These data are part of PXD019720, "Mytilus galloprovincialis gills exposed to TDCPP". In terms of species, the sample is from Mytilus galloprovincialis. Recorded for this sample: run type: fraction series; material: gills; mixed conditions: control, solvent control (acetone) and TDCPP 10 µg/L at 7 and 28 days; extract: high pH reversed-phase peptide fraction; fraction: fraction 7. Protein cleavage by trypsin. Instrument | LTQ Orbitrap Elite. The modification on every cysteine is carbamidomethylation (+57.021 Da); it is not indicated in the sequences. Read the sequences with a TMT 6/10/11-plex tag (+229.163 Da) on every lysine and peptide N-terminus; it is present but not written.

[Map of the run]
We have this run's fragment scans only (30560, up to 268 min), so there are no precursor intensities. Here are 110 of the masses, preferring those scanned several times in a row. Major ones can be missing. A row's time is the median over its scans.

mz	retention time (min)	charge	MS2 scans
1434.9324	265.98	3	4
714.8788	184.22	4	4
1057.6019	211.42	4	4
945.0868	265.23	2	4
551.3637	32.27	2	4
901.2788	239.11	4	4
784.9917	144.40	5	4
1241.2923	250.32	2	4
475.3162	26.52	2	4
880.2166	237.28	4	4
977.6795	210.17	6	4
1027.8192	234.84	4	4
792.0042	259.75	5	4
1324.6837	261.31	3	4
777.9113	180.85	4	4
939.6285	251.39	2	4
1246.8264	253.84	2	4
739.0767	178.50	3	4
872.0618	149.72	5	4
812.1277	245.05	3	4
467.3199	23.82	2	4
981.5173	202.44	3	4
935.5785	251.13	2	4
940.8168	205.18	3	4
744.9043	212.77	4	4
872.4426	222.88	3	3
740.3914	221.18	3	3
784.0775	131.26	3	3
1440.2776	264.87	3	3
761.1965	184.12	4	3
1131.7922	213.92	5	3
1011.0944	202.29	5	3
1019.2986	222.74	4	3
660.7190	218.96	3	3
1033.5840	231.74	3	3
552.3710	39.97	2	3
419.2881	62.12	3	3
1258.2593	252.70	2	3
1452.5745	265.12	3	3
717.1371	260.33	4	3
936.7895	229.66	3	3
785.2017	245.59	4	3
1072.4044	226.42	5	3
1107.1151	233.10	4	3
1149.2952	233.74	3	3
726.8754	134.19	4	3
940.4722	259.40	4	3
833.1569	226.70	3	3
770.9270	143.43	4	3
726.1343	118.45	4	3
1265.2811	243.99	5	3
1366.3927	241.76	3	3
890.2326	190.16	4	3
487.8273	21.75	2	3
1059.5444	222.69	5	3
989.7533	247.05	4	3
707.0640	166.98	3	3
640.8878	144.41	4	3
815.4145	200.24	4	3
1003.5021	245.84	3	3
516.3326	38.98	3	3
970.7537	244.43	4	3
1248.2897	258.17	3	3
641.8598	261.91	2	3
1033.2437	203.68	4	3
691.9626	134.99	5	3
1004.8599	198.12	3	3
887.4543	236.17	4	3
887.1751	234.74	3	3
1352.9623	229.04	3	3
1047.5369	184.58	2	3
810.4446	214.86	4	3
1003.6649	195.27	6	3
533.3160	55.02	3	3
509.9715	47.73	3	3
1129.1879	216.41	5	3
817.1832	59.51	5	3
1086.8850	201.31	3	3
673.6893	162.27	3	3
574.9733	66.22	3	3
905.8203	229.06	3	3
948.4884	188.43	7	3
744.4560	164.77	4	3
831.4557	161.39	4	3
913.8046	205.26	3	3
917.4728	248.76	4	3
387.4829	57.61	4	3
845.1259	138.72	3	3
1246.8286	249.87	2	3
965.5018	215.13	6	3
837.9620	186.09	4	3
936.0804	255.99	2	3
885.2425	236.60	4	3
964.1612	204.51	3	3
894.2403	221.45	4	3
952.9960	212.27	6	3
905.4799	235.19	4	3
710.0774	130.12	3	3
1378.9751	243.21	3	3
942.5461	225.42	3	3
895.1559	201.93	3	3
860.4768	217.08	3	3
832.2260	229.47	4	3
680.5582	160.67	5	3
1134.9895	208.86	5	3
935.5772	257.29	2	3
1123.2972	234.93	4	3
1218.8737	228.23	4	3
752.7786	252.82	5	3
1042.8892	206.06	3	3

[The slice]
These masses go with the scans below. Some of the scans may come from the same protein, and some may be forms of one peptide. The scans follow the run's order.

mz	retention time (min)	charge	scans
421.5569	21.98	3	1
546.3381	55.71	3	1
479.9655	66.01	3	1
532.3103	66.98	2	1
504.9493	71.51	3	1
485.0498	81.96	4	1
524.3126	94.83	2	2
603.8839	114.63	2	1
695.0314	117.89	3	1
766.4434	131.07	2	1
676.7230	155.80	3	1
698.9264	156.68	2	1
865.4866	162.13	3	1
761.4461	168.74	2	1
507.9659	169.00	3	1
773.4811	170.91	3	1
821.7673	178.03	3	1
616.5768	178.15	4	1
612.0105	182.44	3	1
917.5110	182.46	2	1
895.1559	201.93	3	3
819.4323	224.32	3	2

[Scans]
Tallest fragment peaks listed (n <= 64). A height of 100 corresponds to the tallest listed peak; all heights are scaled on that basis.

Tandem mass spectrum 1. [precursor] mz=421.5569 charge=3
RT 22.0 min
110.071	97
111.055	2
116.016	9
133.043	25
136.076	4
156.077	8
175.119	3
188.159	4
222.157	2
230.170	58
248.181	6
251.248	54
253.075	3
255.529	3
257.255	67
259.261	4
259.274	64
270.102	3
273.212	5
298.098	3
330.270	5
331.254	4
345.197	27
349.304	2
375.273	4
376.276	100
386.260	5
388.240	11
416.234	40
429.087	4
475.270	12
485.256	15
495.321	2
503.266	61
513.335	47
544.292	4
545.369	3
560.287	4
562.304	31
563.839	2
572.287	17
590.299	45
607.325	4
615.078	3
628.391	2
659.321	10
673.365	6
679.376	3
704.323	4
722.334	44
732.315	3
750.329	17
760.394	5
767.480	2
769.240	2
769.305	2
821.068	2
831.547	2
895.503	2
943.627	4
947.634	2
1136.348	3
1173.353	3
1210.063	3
Suggested sequence: DASSCHK
Conf.: 0.99
Assigned peaks:
110.071 → imm(H)
133.043 → imm(C(cam))
230.170 → intact tag
270.102 → int CH-CO
298.098 → int CH
345.197 → b1+
376.276 → y1+
388.240 → a2+
416.234 → b2+
475.270 → a3+
485.256 → b3-H2O+
495.321 → y2-H2O+
503.266 → b3+
513.335 → y2+
562.304 → a4+
572.287 → b4-H2O+
590.299 → b4+
673.365 → y3+
722.334 → a5+
732.315 → b5-H2O+
750.329 → b5+
760.394 → y4+

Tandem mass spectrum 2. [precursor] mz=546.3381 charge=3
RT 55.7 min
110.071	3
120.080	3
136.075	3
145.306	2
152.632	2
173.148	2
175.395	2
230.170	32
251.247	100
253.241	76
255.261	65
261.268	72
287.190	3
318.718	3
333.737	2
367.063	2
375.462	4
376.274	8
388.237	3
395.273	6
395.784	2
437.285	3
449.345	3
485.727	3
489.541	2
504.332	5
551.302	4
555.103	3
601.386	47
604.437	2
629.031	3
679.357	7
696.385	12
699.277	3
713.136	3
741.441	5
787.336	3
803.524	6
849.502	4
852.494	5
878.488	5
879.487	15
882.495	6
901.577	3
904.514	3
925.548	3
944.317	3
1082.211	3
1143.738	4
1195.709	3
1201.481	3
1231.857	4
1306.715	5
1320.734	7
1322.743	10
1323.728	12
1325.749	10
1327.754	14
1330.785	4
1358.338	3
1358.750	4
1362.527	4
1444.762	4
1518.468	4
Suggested sequence: GTYQKPGAK
Conf.: 0.90
Assigned peaks:
136.075 → imm(Y)
230.170 → intact tag
287.190 → b1+
376.274 → y1+
388.237 → b2+
504.332 → y3+
551.302 → b3+
601.386 → y4+
679.357 → b4+

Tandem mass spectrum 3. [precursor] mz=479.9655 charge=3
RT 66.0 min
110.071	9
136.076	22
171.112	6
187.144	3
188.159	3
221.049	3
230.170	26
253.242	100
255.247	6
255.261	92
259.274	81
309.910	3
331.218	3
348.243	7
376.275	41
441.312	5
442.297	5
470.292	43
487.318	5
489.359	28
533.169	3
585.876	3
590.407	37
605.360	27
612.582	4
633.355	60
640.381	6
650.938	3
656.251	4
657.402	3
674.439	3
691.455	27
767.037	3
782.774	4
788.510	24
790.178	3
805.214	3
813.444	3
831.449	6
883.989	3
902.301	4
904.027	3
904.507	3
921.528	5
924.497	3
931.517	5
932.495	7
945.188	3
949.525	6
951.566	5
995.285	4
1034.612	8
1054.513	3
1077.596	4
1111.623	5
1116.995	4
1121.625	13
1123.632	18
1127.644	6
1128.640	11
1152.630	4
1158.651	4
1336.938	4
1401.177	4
Suggested sequence: TRYPTTLK
Conf.: 0.99
Assigned peaks:
136.076 → imm(Y)
230.170 → intact tag
331.218 → b1+
376.275 → y1+
470.292 → b2-NH3+
487.318 → b2+
489.359 → y2+
590.407 → y3+
633.355 → b3-NH3+
691.455 → y4+
788.510 → y5+
831.449 → b5-NH3+
931.517 → b6-H2O+
932.495 → b6-NH3+
949.525 → b6+
951.566 → y6+

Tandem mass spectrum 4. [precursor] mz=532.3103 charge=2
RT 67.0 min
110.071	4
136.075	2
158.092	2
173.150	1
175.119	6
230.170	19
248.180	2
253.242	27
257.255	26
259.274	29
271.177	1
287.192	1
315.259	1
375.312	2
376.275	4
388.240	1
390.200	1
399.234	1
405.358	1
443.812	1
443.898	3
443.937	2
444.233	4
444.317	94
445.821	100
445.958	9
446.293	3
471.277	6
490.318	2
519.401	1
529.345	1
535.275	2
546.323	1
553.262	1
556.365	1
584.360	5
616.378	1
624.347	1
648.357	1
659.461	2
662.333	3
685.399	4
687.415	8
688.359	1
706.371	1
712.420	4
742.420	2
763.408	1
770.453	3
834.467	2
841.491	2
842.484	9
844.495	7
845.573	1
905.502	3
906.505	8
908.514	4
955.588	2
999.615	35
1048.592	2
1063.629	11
Suggested sequence: M(ox)ASIQLR
Conf.: 0.90
Assigned peaks:
158.092 → y1-NH3+
175.119 → y1+
230.170 → intact tag
271.177 → y2-NH3+
399.234 → y3-NH3+
471.277 → b3-CH4SO+
529.345 → y4+
535.275 → b3+
584.360 → b4-CH4SO+
616.378 → y5+
648.357 → b4+
687.415 → y6+
712.420 → b5-CH4SO+

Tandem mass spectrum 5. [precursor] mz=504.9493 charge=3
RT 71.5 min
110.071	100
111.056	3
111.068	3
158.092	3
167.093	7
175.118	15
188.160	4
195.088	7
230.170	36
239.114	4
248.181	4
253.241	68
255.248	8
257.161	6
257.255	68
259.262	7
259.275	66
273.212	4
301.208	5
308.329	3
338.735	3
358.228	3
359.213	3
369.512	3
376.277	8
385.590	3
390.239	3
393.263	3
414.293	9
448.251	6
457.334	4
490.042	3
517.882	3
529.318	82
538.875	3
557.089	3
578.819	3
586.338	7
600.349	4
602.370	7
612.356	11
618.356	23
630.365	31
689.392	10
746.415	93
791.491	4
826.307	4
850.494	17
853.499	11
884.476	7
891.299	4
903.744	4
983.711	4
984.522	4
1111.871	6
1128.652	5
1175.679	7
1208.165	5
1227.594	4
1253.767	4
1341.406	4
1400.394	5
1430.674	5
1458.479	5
Suggested sequence: ALDTHGAGLSSVR
Conf.: 0.99
Assigned peaks:
110.071 → imm(H)
158.092 → y1-NH3+
167.093 → int HG-CO
175.118 → y1+
195.088 → int HG
230.170 → intact tag
239.114 → int TH
257.161 → y2-NH3+
273.212 → a1+
301.208 → b1+
414.293 → b2+
448.251 → y4+
529.318 → b3+
600.349 → y6-H2O+
602.370 → a4+
612.356 → b4-H2O+
618.356 → y6+
630.365 → b4+
689.392 → y7+
746.415 → y8+
984.522 → y10+

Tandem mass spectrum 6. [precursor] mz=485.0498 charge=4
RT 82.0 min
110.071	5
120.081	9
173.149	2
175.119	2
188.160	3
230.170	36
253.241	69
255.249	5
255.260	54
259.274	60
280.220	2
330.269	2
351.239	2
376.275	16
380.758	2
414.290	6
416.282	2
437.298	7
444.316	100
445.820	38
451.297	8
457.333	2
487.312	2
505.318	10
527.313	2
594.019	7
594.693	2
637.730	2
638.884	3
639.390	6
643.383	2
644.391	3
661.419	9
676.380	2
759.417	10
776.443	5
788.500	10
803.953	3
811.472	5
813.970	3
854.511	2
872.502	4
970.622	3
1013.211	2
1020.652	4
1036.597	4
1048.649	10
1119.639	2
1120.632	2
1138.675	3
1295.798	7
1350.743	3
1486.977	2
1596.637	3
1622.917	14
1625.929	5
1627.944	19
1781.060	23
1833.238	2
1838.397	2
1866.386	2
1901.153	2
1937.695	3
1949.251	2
Suggested sequence: KNSLFIDREK
Conf.: 0.99
Assigned peaks:
120.081 → imm(F)
230.170 → intact tag
351.239 → b2++
376.275 → y1+
451.297 → b4++
487.312 → y2-H2O+
505.318 → y2+
638.884 → b7++
644.391 → y3-NH3+
661.419 → y3+
759.417 → y4-NH3+
776.443 → y4+
788.500 → b3+
872.502 → y5-NH3+
1020.652 → a5+
1036.597 → y6+
1048.649 → b5+
1350.743 → y9+

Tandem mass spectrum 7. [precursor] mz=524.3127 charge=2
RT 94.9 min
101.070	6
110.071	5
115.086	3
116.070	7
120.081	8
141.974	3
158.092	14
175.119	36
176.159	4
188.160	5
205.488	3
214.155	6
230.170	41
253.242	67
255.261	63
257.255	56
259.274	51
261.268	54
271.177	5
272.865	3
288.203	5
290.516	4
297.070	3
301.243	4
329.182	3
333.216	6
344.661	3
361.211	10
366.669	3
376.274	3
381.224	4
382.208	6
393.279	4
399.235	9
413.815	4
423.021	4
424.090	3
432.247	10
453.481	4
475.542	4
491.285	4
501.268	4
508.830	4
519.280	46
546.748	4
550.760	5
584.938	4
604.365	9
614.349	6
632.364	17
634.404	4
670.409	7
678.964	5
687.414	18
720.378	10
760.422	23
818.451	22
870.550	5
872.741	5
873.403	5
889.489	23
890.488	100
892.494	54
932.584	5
Relative to scan 4, this peptide measures about 16.00 Da lighter. The peaks in common include scan 4's y1+ and y6+. Moved by the same mass: that scan's b3+ to 519.280, b4+ to 632.364.
Suggested sequence: MASIQLR
Conf.: 0.98
Assigned peaks:
101.070 → imm(Q)
158.092 → y1-NH3+
175.119 → y1+
230.170 → intact tag
271.177 → y2-NH3+
288.203 → y2+
329.182 → int SIQ
333.216 → a1+
361.211 → b1+
399.235 → y3-NH3+
432.247 → b2+
491.285 → a3+
501.268 → b3-H2O+
519.280 → b3+
604.365 → a4+
614.349 → b4-H2O+
632.364 → b4+
687.414 → y6+
760.422 → b5+

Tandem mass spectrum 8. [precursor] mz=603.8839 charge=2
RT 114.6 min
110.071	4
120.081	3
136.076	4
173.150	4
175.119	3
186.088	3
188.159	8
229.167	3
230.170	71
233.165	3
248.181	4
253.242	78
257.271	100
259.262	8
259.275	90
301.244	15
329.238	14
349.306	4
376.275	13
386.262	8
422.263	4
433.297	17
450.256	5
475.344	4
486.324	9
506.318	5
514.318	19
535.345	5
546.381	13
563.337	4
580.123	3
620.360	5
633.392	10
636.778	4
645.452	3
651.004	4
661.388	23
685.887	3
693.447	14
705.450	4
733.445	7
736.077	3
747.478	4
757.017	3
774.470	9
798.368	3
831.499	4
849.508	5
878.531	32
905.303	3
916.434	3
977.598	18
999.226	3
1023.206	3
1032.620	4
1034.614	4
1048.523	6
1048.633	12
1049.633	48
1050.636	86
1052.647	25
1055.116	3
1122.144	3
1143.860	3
Suggested sequence: VGQFIGK
Conf.: 0.98
Assigned peaks:
120.081 → imm(F)
230.170 → intact tag
301.244 → a1+
329.238 → b1+
376.275 → y1+
386.262 → b2+
433.297 → y2+
486.324 → a3+
514.318 → b3+
546.381 → y3+
633.392 → a4+
661.388 → b4+
693.447 → y4+
774.470 → b5+
831.499 → b6+
878.531 → y6+

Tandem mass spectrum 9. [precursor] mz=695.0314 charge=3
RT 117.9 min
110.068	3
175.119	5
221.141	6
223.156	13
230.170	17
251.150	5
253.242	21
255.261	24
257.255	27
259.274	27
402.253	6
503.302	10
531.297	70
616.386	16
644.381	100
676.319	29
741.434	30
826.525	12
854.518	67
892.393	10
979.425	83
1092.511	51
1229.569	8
Suggested sequence: ATEIPLHISTDNLNCR
Conf.: 0.99
Assigned peaks:
175.119 → y1+
223.156 → int LH-CO
230.170 → intact tag
251.150 → int LH
402.253 → b2+
503.302 → a3+
531.297 → b3+
616.386 → a4+
644.381 → b4+
676.319 → y5+
741.434 → b5+
826.525 → a6+
854.518 → b6+
892.393 → y7+
979.425 → y8+
1092.511 → y9+
1229.569 → y10+

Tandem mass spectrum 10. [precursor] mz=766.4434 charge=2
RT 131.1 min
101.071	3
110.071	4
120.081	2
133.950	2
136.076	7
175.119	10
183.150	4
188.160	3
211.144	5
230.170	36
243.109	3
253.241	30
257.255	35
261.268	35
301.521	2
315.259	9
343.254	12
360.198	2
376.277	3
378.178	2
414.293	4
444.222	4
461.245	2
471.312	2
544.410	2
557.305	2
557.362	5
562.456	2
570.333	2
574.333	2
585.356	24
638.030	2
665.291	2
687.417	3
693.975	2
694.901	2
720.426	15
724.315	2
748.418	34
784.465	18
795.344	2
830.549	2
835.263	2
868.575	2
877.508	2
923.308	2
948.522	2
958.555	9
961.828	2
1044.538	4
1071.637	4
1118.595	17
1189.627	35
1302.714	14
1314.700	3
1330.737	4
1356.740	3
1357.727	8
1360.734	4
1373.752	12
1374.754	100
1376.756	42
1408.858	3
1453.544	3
Suggested sequence: LAGNYPLLTGQR
Conf.: 0.99
Assigned peaks:
101.071 → imm(Q)
136.076 → imm(Y)
175.119 → y1+
230.170 → intact tag
243.109 → int AGN
315.259 → a1+
343.254 → b1+
360.198 → y3+
414.293 → b2+
444.222 → y4-NH3+
461.245 → y4+
471.312 → b3+
557.305 → y5-NH3+
557.362 → a4+
574.333 → y5+
585.356 → b4+
687.417 → y6+
720.426 → a5+
748.418 → b5+
784.465 → y7+
958.555 → b7+
1044.538 → y9-NH3+
1071.637 → b8+
1118.595 → y10+
1189.627 → y11+

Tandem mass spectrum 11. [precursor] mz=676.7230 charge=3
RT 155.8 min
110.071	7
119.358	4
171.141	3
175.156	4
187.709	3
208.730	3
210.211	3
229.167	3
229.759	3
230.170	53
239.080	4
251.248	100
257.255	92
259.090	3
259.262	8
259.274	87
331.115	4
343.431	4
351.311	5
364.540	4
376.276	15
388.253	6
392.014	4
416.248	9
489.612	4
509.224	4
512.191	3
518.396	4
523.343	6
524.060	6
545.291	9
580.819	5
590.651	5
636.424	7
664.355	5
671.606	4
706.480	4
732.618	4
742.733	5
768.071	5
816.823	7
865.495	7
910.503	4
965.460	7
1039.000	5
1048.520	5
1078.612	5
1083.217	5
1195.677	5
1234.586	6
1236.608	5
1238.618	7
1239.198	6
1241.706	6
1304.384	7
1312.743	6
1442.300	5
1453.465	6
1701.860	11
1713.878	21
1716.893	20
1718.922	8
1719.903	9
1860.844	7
Suggested sequence: WEFNKNDLFK
Conf.: 0.90
Assigned peaks:
230.170 → intact tag
376.276 → y1+
388.253 → a1+
416.248 → b1+
523.343 → y2+
545.291 → b2+
636.424 → y3+
865.495 → y5+

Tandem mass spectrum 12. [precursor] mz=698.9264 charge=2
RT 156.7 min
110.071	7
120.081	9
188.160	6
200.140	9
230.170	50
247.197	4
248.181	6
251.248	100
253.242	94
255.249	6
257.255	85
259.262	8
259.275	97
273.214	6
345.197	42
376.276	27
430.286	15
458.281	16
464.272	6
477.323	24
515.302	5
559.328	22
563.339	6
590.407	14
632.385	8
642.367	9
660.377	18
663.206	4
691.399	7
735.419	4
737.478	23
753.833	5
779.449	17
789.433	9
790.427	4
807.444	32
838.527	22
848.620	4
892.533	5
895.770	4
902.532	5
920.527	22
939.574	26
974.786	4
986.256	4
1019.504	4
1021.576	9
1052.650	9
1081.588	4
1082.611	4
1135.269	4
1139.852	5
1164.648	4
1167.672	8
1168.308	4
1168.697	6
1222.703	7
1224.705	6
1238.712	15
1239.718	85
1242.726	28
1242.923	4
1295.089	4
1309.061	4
Suggested sequence: DITTFLTK
Conf.: 0.99
Assigned peaks:
120.081 → imm(F)
230.170 → intact tag
345.197 → b1+
376.276 → y1+
430.286 → a2+
458.281 → b2+
477.323 → y2+
559.328 → b3+
590.407 → y3+
632.385 → a4+
642.367 → b4-H2O+
660.377 → b4+
737.478 → y4+
779.449 → a5+
789.433 → b5-H2O+
807.444 → b5+
838.527 → y5+
892.533 → a6+
920.527 → b6+
939.574 → y6+
1021.576 → b7+
1052.650 → y7+

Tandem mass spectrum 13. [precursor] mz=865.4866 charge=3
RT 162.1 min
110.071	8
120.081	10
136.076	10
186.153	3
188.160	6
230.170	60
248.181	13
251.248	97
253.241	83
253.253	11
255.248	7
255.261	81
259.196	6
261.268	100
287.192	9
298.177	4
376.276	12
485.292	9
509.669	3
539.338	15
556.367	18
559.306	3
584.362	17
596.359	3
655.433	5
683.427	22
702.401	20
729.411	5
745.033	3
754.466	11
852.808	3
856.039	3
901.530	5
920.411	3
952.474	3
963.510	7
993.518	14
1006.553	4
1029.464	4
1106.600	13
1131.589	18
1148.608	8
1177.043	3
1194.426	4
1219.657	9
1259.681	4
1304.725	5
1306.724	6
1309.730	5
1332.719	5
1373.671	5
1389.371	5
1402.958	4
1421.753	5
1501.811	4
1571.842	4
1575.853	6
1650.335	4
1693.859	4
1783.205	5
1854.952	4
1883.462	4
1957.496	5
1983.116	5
Suggested sequence: GPTVVAFDDKLQYYYK
Conf.: 0.99
Assigned peaks:
120.081 → imm(F)
136.076 → imm(Y)
230.170 → intact tag
259.196 → a1+
287.192 → b1+
298.177 → int PTV
376.276 → y1+
485.292 → b3+
539.338 → y2+
556.367 → a4+
584.362 → b4+
655.433 → a5+
683.427 → b5+
702.401 → y3+
754.466 → b6+
901.530 → b7+
993.518 → y5+
1106.600 → y6+
1131.589 → b9+

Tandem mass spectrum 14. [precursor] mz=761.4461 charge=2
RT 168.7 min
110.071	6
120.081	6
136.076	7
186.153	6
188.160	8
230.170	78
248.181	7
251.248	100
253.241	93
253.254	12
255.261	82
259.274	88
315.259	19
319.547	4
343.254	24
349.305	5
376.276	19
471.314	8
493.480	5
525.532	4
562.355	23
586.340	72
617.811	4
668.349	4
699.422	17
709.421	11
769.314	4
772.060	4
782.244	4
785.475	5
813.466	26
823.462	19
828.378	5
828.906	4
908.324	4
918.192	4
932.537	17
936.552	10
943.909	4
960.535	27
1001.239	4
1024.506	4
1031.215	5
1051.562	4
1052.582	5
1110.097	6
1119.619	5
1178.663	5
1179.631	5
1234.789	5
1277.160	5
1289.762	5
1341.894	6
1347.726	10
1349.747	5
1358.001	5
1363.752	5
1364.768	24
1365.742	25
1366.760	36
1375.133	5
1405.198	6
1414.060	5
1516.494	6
Suggested sequence: LQDINFWK
Conf.: 0.99
Assigned peaks:
120.081 → imm(F)
230.170 → intact tag
315.259 → a1+
343.254 → b1+
376.276 → y1+
471.314 → b2+
562.355 → y2+
586.340 → b3+
699.422 → b4+
709.421 → y3+
785.475 → a5+
813.466 → b5+
823.462 → y4+
932.537 → a6+
936.552 → y5+
960.535 → b6+
1051.562 → y6+
1179.631 → y7+

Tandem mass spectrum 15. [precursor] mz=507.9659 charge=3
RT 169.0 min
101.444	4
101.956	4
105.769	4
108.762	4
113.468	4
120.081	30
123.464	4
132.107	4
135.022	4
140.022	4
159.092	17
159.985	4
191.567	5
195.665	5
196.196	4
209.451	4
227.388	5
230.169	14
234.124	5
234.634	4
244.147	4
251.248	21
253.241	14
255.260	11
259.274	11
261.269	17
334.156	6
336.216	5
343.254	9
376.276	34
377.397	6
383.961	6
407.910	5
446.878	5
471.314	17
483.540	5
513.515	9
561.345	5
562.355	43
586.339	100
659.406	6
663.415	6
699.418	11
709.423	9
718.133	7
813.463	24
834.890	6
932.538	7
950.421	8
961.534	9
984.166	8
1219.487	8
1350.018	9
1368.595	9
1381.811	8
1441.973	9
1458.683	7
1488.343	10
The same neutral mass as scan 14, in a different charge state and at about the same time. The peaks in common include scan 14's b1+, b2+, b3+, b4+, b5+, y1+, y2+ and y3+.
Suggested sequence: LQDINFWK
Conf.: 0.99
Assigned peaks:
120.081 → imm(F)
159.092 → imm(W)
230.169 → intact tag
334.156 → int FW
343.254 → b1+
376.276 → y1+
471.314 → b2+
562.355 → y2+
586.339 → b3+
699.418 → b4+
709.423 → y3+
813.463 → b5+

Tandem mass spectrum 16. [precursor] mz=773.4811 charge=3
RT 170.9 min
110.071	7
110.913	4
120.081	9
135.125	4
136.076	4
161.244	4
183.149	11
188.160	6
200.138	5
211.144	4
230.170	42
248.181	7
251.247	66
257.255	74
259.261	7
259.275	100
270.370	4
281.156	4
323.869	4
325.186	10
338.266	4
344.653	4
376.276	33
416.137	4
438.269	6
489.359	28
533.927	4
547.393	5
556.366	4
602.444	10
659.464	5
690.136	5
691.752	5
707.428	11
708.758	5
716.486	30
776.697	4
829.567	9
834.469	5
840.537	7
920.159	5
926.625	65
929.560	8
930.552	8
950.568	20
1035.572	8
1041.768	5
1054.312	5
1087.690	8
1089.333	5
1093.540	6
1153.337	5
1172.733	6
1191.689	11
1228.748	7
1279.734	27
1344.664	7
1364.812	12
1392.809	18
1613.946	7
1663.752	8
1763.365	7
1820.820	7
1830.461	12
Suggested sequence: AKYEIESLPLNLIK
Conf.: 0.99
Assigned peaks:
136.076 → imm(Y)
230.170 → intact tag
325.186 → int PLN
376.276 → y1+
438.269 → int LPLN
489.359 → y2+
602.444 → y3+
716.486 → y4+
829.567 → y5+
926.625 → y6+
950.568 → b4+
1279.734 → b7+
1364.812 → a8+
1392.809 → b8+

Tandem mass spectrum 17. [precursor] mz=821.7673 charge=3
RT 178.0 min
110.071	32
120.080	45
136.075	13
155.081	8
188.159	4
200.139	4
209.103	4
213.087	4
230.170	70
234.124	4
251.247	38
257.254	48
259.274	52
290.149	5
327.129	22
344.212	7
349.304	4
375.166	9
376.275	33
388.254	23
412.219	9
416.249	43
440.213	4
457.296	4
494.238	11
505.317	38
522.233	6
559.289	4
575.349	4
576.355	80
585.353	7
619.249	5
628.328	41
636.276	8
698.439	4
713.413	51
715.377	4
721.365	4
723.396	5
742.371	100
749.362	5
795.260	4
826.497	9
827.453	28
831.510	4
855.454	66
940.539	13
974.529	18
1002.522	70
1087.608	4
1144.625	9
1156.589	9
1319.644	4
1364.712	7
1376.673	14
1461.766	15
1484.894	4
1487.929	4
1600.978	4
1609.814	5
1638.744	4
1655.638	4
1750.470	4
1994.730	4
Suggested sequence: WPDNIFPGYGFNLHAEK
Conf.: 0.99
Assigned peaks:
110.071 → imm(H)
120.080 → imm(F)
136.075 → imm(Y)
155.081 → int PG
209.103 → int HA
213.087 → int PD
230.170 → intact tag
327.129 → int PDN
375.166 → int PGYG
376.275 → y1+
388.254 → a1+
416.249 → b1+
440.213 → int PDNI
505.317 → y2+
522.233 → int PGYGF
576.355 → y3+
628.328 → b3+
636.276 → int PGYGFN
713.413 → y4+
742.371 → b4+
826.497 → y5+
827.453 → a5+
855.454 → b5+
940.539 → y6+
974.529 → a6+
1002.522 → b6+
1087.608 → y7+
1144.625 → y8+
1156.589 → b8+
1364.712 → y10+
1376.673 → b10+
1461.766 → y11+

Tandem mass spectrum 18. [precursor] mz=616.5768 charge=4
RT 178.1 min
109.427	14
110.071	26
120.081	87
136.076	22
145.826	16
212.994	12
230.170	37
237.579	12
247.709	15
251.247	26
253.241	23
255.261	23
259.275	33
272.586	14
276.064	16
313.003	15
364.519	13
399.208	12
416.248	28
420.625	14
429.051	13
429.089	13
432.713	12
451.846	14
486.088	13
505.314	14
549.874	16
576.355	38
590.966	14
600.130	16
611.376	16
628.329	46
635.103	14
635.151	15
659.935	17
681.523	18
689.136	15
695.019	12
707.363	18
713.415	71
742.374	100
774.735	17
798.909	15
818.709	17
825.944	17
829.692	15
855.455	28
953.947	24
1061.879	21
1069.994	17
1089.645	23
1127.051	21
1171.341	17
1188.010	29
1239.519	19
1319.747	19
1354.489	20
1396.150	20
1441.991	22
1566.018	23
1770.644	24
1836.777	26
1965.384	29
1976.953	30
Same neutral mass as scan 17, in a different charge state and at about the same time. The peaks in common include that scan's b1+, b3+, b4+, b5+, y2+, y3+ and y4+.
Suggested sequence: WPDNIFPGYGFNLHAEK
Conf.: 0.90
Assigned peaks:
110.071 → imm(H)
120.081 → imm(F)
136.076 → imm(Y)
230.170 → intact tag
416.248 → b1+
505.314 → y2+
576.355 → y3+
628.329 → b3+
713.415 → y4+
742.374 → b4+
855.455 → b5+

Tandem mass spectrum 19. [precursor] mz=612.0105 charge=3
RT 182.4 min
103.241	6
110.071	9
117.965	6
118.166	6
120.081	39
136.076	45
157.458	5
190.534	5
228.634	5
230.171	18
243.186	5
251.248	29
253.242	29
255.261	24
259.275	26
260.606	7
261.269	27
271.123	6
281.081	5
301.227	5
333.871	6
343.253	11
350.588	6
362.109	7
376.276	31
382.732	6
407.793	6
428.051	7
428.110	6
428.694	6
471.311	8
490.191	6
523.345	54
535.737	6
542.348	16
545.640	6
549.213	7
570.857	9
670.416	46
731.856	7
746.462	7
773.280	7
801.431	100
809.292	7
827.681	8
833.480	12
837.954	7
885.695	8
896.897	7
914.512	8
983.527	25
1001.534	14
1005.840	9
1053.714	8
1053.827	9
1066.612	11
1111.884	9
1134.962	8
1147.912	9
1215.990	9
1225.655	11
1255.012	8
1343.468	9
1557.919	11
Suggested sequence: LQASGDLSYFFK
Conf.: 0.99
Assigned peaks:
120.081 → imm(F)
136.076 → imm(Y)
230.171 → intact tag
343.253 → b1+
376.276 → y1+
471.311 → b2+
523.345 → y2+
542.348 → b3+
670.416 → y3+
801.431 → b6+
833.480 → y4+
914.512 → b7+
983.527 → b8-H2O+
1001.534 → b8+

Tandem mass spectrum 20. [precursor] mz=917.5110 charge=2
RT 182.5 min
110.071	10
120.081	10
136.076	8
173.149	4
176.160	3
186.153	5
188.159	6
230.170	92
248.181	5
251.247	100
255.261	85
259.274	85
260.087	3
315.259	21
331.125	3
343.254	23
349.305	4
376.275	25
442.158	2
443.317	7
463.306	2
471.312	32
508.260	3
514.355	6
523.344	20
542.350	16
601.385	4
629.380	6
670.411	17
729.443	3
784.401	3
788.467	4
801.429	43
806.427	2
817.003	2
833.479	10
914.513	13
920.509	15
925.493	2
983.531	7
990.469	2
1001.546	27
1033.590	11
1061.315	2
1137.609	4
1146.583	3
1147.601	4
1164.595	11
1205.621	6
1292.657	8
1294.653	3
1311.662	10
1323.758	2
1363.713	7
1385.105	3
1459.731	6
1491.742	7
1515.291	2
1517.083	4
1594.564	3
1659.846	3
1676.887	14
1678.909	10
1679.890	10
Same neutral mass as scan 19, in a different charge state and at about the same time. Shared peaks include that scan's b3+, b6+, b7+, b8+, y1+, y2+, y3+ and y4+.
Suggested sequence: LQASGDLSYFFK
Conf.: 0.99
Assigned peaks:
120.081 → imm(F)
136.076 → imm(Y)
230.170 → intact tag
260.087 → int SGD
315.259 → a1+
331.125 → int ASGD
343.254 → b1+
376.275 → y1+
443.317 → a2+
471.312 → b2+
514.355 → a3+
523.344 → y2+
542.350 → b3+
601.385 → a4+
629.380 → b4+
670.411 → y3+
784.401 → b6-NH3+
801.429 → b6+
833.479 → y4+
914.513 → b7+
920.509 → y5+
983.531 → b8-H2O+
1001.546 → b8+
1033.590 → y6+
1146.583 → b9-H2O+
1164.595 → b9+
1292.657 → y9+
1294.653 → b10-NH3+
1311.662 → b10+
1363.713 → y10+

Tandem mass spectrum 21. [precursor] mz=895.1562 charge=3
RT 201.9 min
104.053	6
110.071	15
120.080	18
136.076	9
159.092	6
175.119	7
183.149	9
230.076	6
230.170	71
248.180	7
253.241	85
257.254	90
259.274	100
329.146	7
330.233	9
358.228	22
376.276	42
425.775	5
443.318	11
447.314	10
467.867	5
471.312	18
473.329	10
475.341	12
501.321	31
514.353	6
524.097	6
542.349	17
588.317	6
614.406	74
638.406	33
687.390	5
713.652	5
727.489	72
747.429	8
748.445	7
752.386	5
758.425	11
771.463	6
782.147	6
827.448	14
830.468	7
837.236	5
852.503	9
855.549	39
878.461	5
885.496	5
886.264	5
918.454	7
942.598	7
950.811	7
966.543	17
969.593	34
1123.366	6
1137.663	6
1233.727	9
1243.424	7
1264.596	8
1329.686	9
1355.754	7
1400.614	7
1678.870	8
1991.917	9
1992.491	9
Suggested sequence: ATVLLQNMNDFAAVNDVYVK
Conf.: 0.99
Assigned peaks:
104.053 → imm(M)
120.080 → imm(F)
136.076 → imm(Y)
230.170 → intact tag
329.146 → int VND
376.276 → y1+
473.329 → a3+
475.341 → y2+
501.321 → b3+
614.406 → b4+
638.406 → y3+
727.489 → b5+
852.503 → y5+
855.549 → b6+
966.543 → y6+
969.593 → b7+

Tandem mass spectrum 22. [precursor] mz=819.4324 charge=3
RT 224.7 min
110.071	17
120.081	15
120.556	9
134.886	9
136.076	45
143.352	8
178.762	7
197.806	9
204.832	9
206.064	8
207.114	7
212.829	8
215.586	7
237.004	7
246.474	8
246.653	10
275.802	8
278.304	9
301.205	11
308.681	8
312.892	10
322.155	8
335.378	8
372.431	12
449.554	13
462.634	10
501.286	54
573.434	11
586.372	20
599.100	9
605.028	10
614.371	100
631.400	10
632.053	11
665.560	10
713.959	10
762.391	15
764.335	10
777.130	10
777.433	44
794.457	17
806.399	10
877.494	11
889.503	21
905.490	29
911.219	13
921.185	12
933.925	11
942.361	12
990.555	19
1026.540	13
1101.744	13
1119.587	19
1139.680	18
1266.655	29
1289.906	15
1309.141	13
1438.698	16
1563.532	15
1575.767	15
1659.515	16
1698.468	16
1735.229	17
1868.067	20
Suggested sequence: AEALYQLGDFETALVFFHR
Conf.: 0.99
Assigned peaks:
110.071 → imm(H)
120.081 → imm(F)
136.076 → imm(Y)
301.205 → b1+
501.286 → b3+
586.372 → a4+
614.371 → b4+
777.433 → b5+
877.494 → a6+
889.503 → y7+
905.490 → b6+
990.555 → y8+
1119.587 → y9+
1266.655 → y10+
1438.698 → y12+

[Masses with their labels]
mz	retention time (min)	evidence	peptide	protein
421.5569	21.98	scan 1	DASSCHK	Glycine C-acetyltransferase (A0A8B6GJF2)
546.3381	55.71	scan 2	GTYQKPGAK	Outer dynein arm-docking complex subunit 4 (A0A8B6DRX3)
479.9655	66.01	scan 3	TRYPTTLK	Tektin (A0A8B6FPY5)
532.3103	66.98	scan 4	M(ox)ASIQLR	Tektin (A0A8B6FPY5)
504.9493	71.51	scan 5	ALDTHGAGLSSVR	Glycine C-acetyltransferase (A0A8B6GJF2)
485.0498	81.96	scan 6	KNSLFIDREK	Tektin (A0A8B6FPY5)
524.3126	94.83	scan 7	MASIQLR	Tektin (A0A8B6FPY5)
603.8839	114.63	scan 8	VGQFIGK	Na(+)/H(+) exchange regulatory cofactor NHE-RF1 (A0A8B6EU84)
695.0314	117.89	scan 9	ATEIPLHISTDNLNCR	Tektin (A0A8B6FPY5)
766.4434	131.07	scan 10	LAGNYPLLTGQR	H(+)-transporting two-sector ATPase (A0A8B6EUI4)
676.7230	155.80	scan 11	WEFNKNDLFK	Dynein heavy chain, axonemal (A0A8B6GIW3)
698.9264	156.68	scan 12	DITTFLTK	Dynein heavy chain, axonemal (A0A8B6GIW3)
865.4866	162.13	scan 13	GPTVVAFDDKLQYYYK	Dynein heavy chain, axonemal (A0A8B6GIW3)
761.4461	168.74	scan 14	LQDINFWK	Tektin (A0A8B6FPY5)
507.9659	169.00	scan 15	LQDINFWK	Tektin (A0A8B6FPY5)
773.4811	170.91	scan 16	AKYEIESLPLNLIK	Peptidase M28 domain-containing protein (A0A8B6DKE7)
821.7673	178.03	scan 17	WPDNIFPGYGFNLHAEK	Na(+)/H(+) exchange regulatory cofactor NHE-RF1 (A0A8B6EU84)
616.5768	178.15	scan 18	WPDNIFPGYGFNLHAEK	Na(+)/H(+) exchange regulatory cofactor NHE-RF1 (A0A8B6EU84)
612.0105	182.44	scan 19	LQASGDLSYFFK	Outer dynein arm-docking complex subunit 4 (A0A8B6DRX3)
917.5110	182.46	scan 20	LQASGDLSYFFK	Outer dynein arm-docking complex subunit 4 (A0A8B6DRX3)
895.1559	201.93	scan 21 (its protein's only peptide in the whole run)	ATVLLQNMNDFAAVNDVYVK	2-iminobutanoate/2-iminopropanoate deaminase (A0A8B6FTJ1) (rests on one peptide)
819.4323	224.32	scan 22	AEALYQLGDFETALVFFHR	Outer dynein arm-docking complex subunit 4 (A0A8B6DRX3)

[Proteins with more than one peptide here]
- Scans 1 and 5: 2 peptides of Glycine C-acetyltransferase (MGAL_10B034623, A0A8B6GJF2). These scans cover residues 99-111 and 198-204 of its 444 residues.
- Scans 2, 19, 20 and 22: 3 peptides of Outer dynein arm-docking complex subunit 4 (MGAL_10B020476, A0A8B6DRX3). These scans cover residues 94-112, 146-157 and 187-195 of its 674 residues.
- Scans 3, 4, 6, 7, 9, 14 and 15: 5 peptides of Tektin (MGAL_10B089700, A0A8B6FPY5). These scans cover residues 109-116, 146-161, 275-281, 422-431 and 437-444 of its 449 residues.
- Scans 8, 17 and 18: 2 peptides of Na(+)/H(+) exchange regulatory cofactor NHE-RF1 (MGAL_10B090183, A0A8B6EU84). These scans cover residues 16-32 and 220-226 of its 531 residues.
- Scans 11, 12 and 13: 3 peptides of Dynein heavy chain, axonemal (MGAL_10B085379, A0A8B6GIW3). These scans cover residues 374-383, 983-998 and 1161-1168 of its 1549 residues.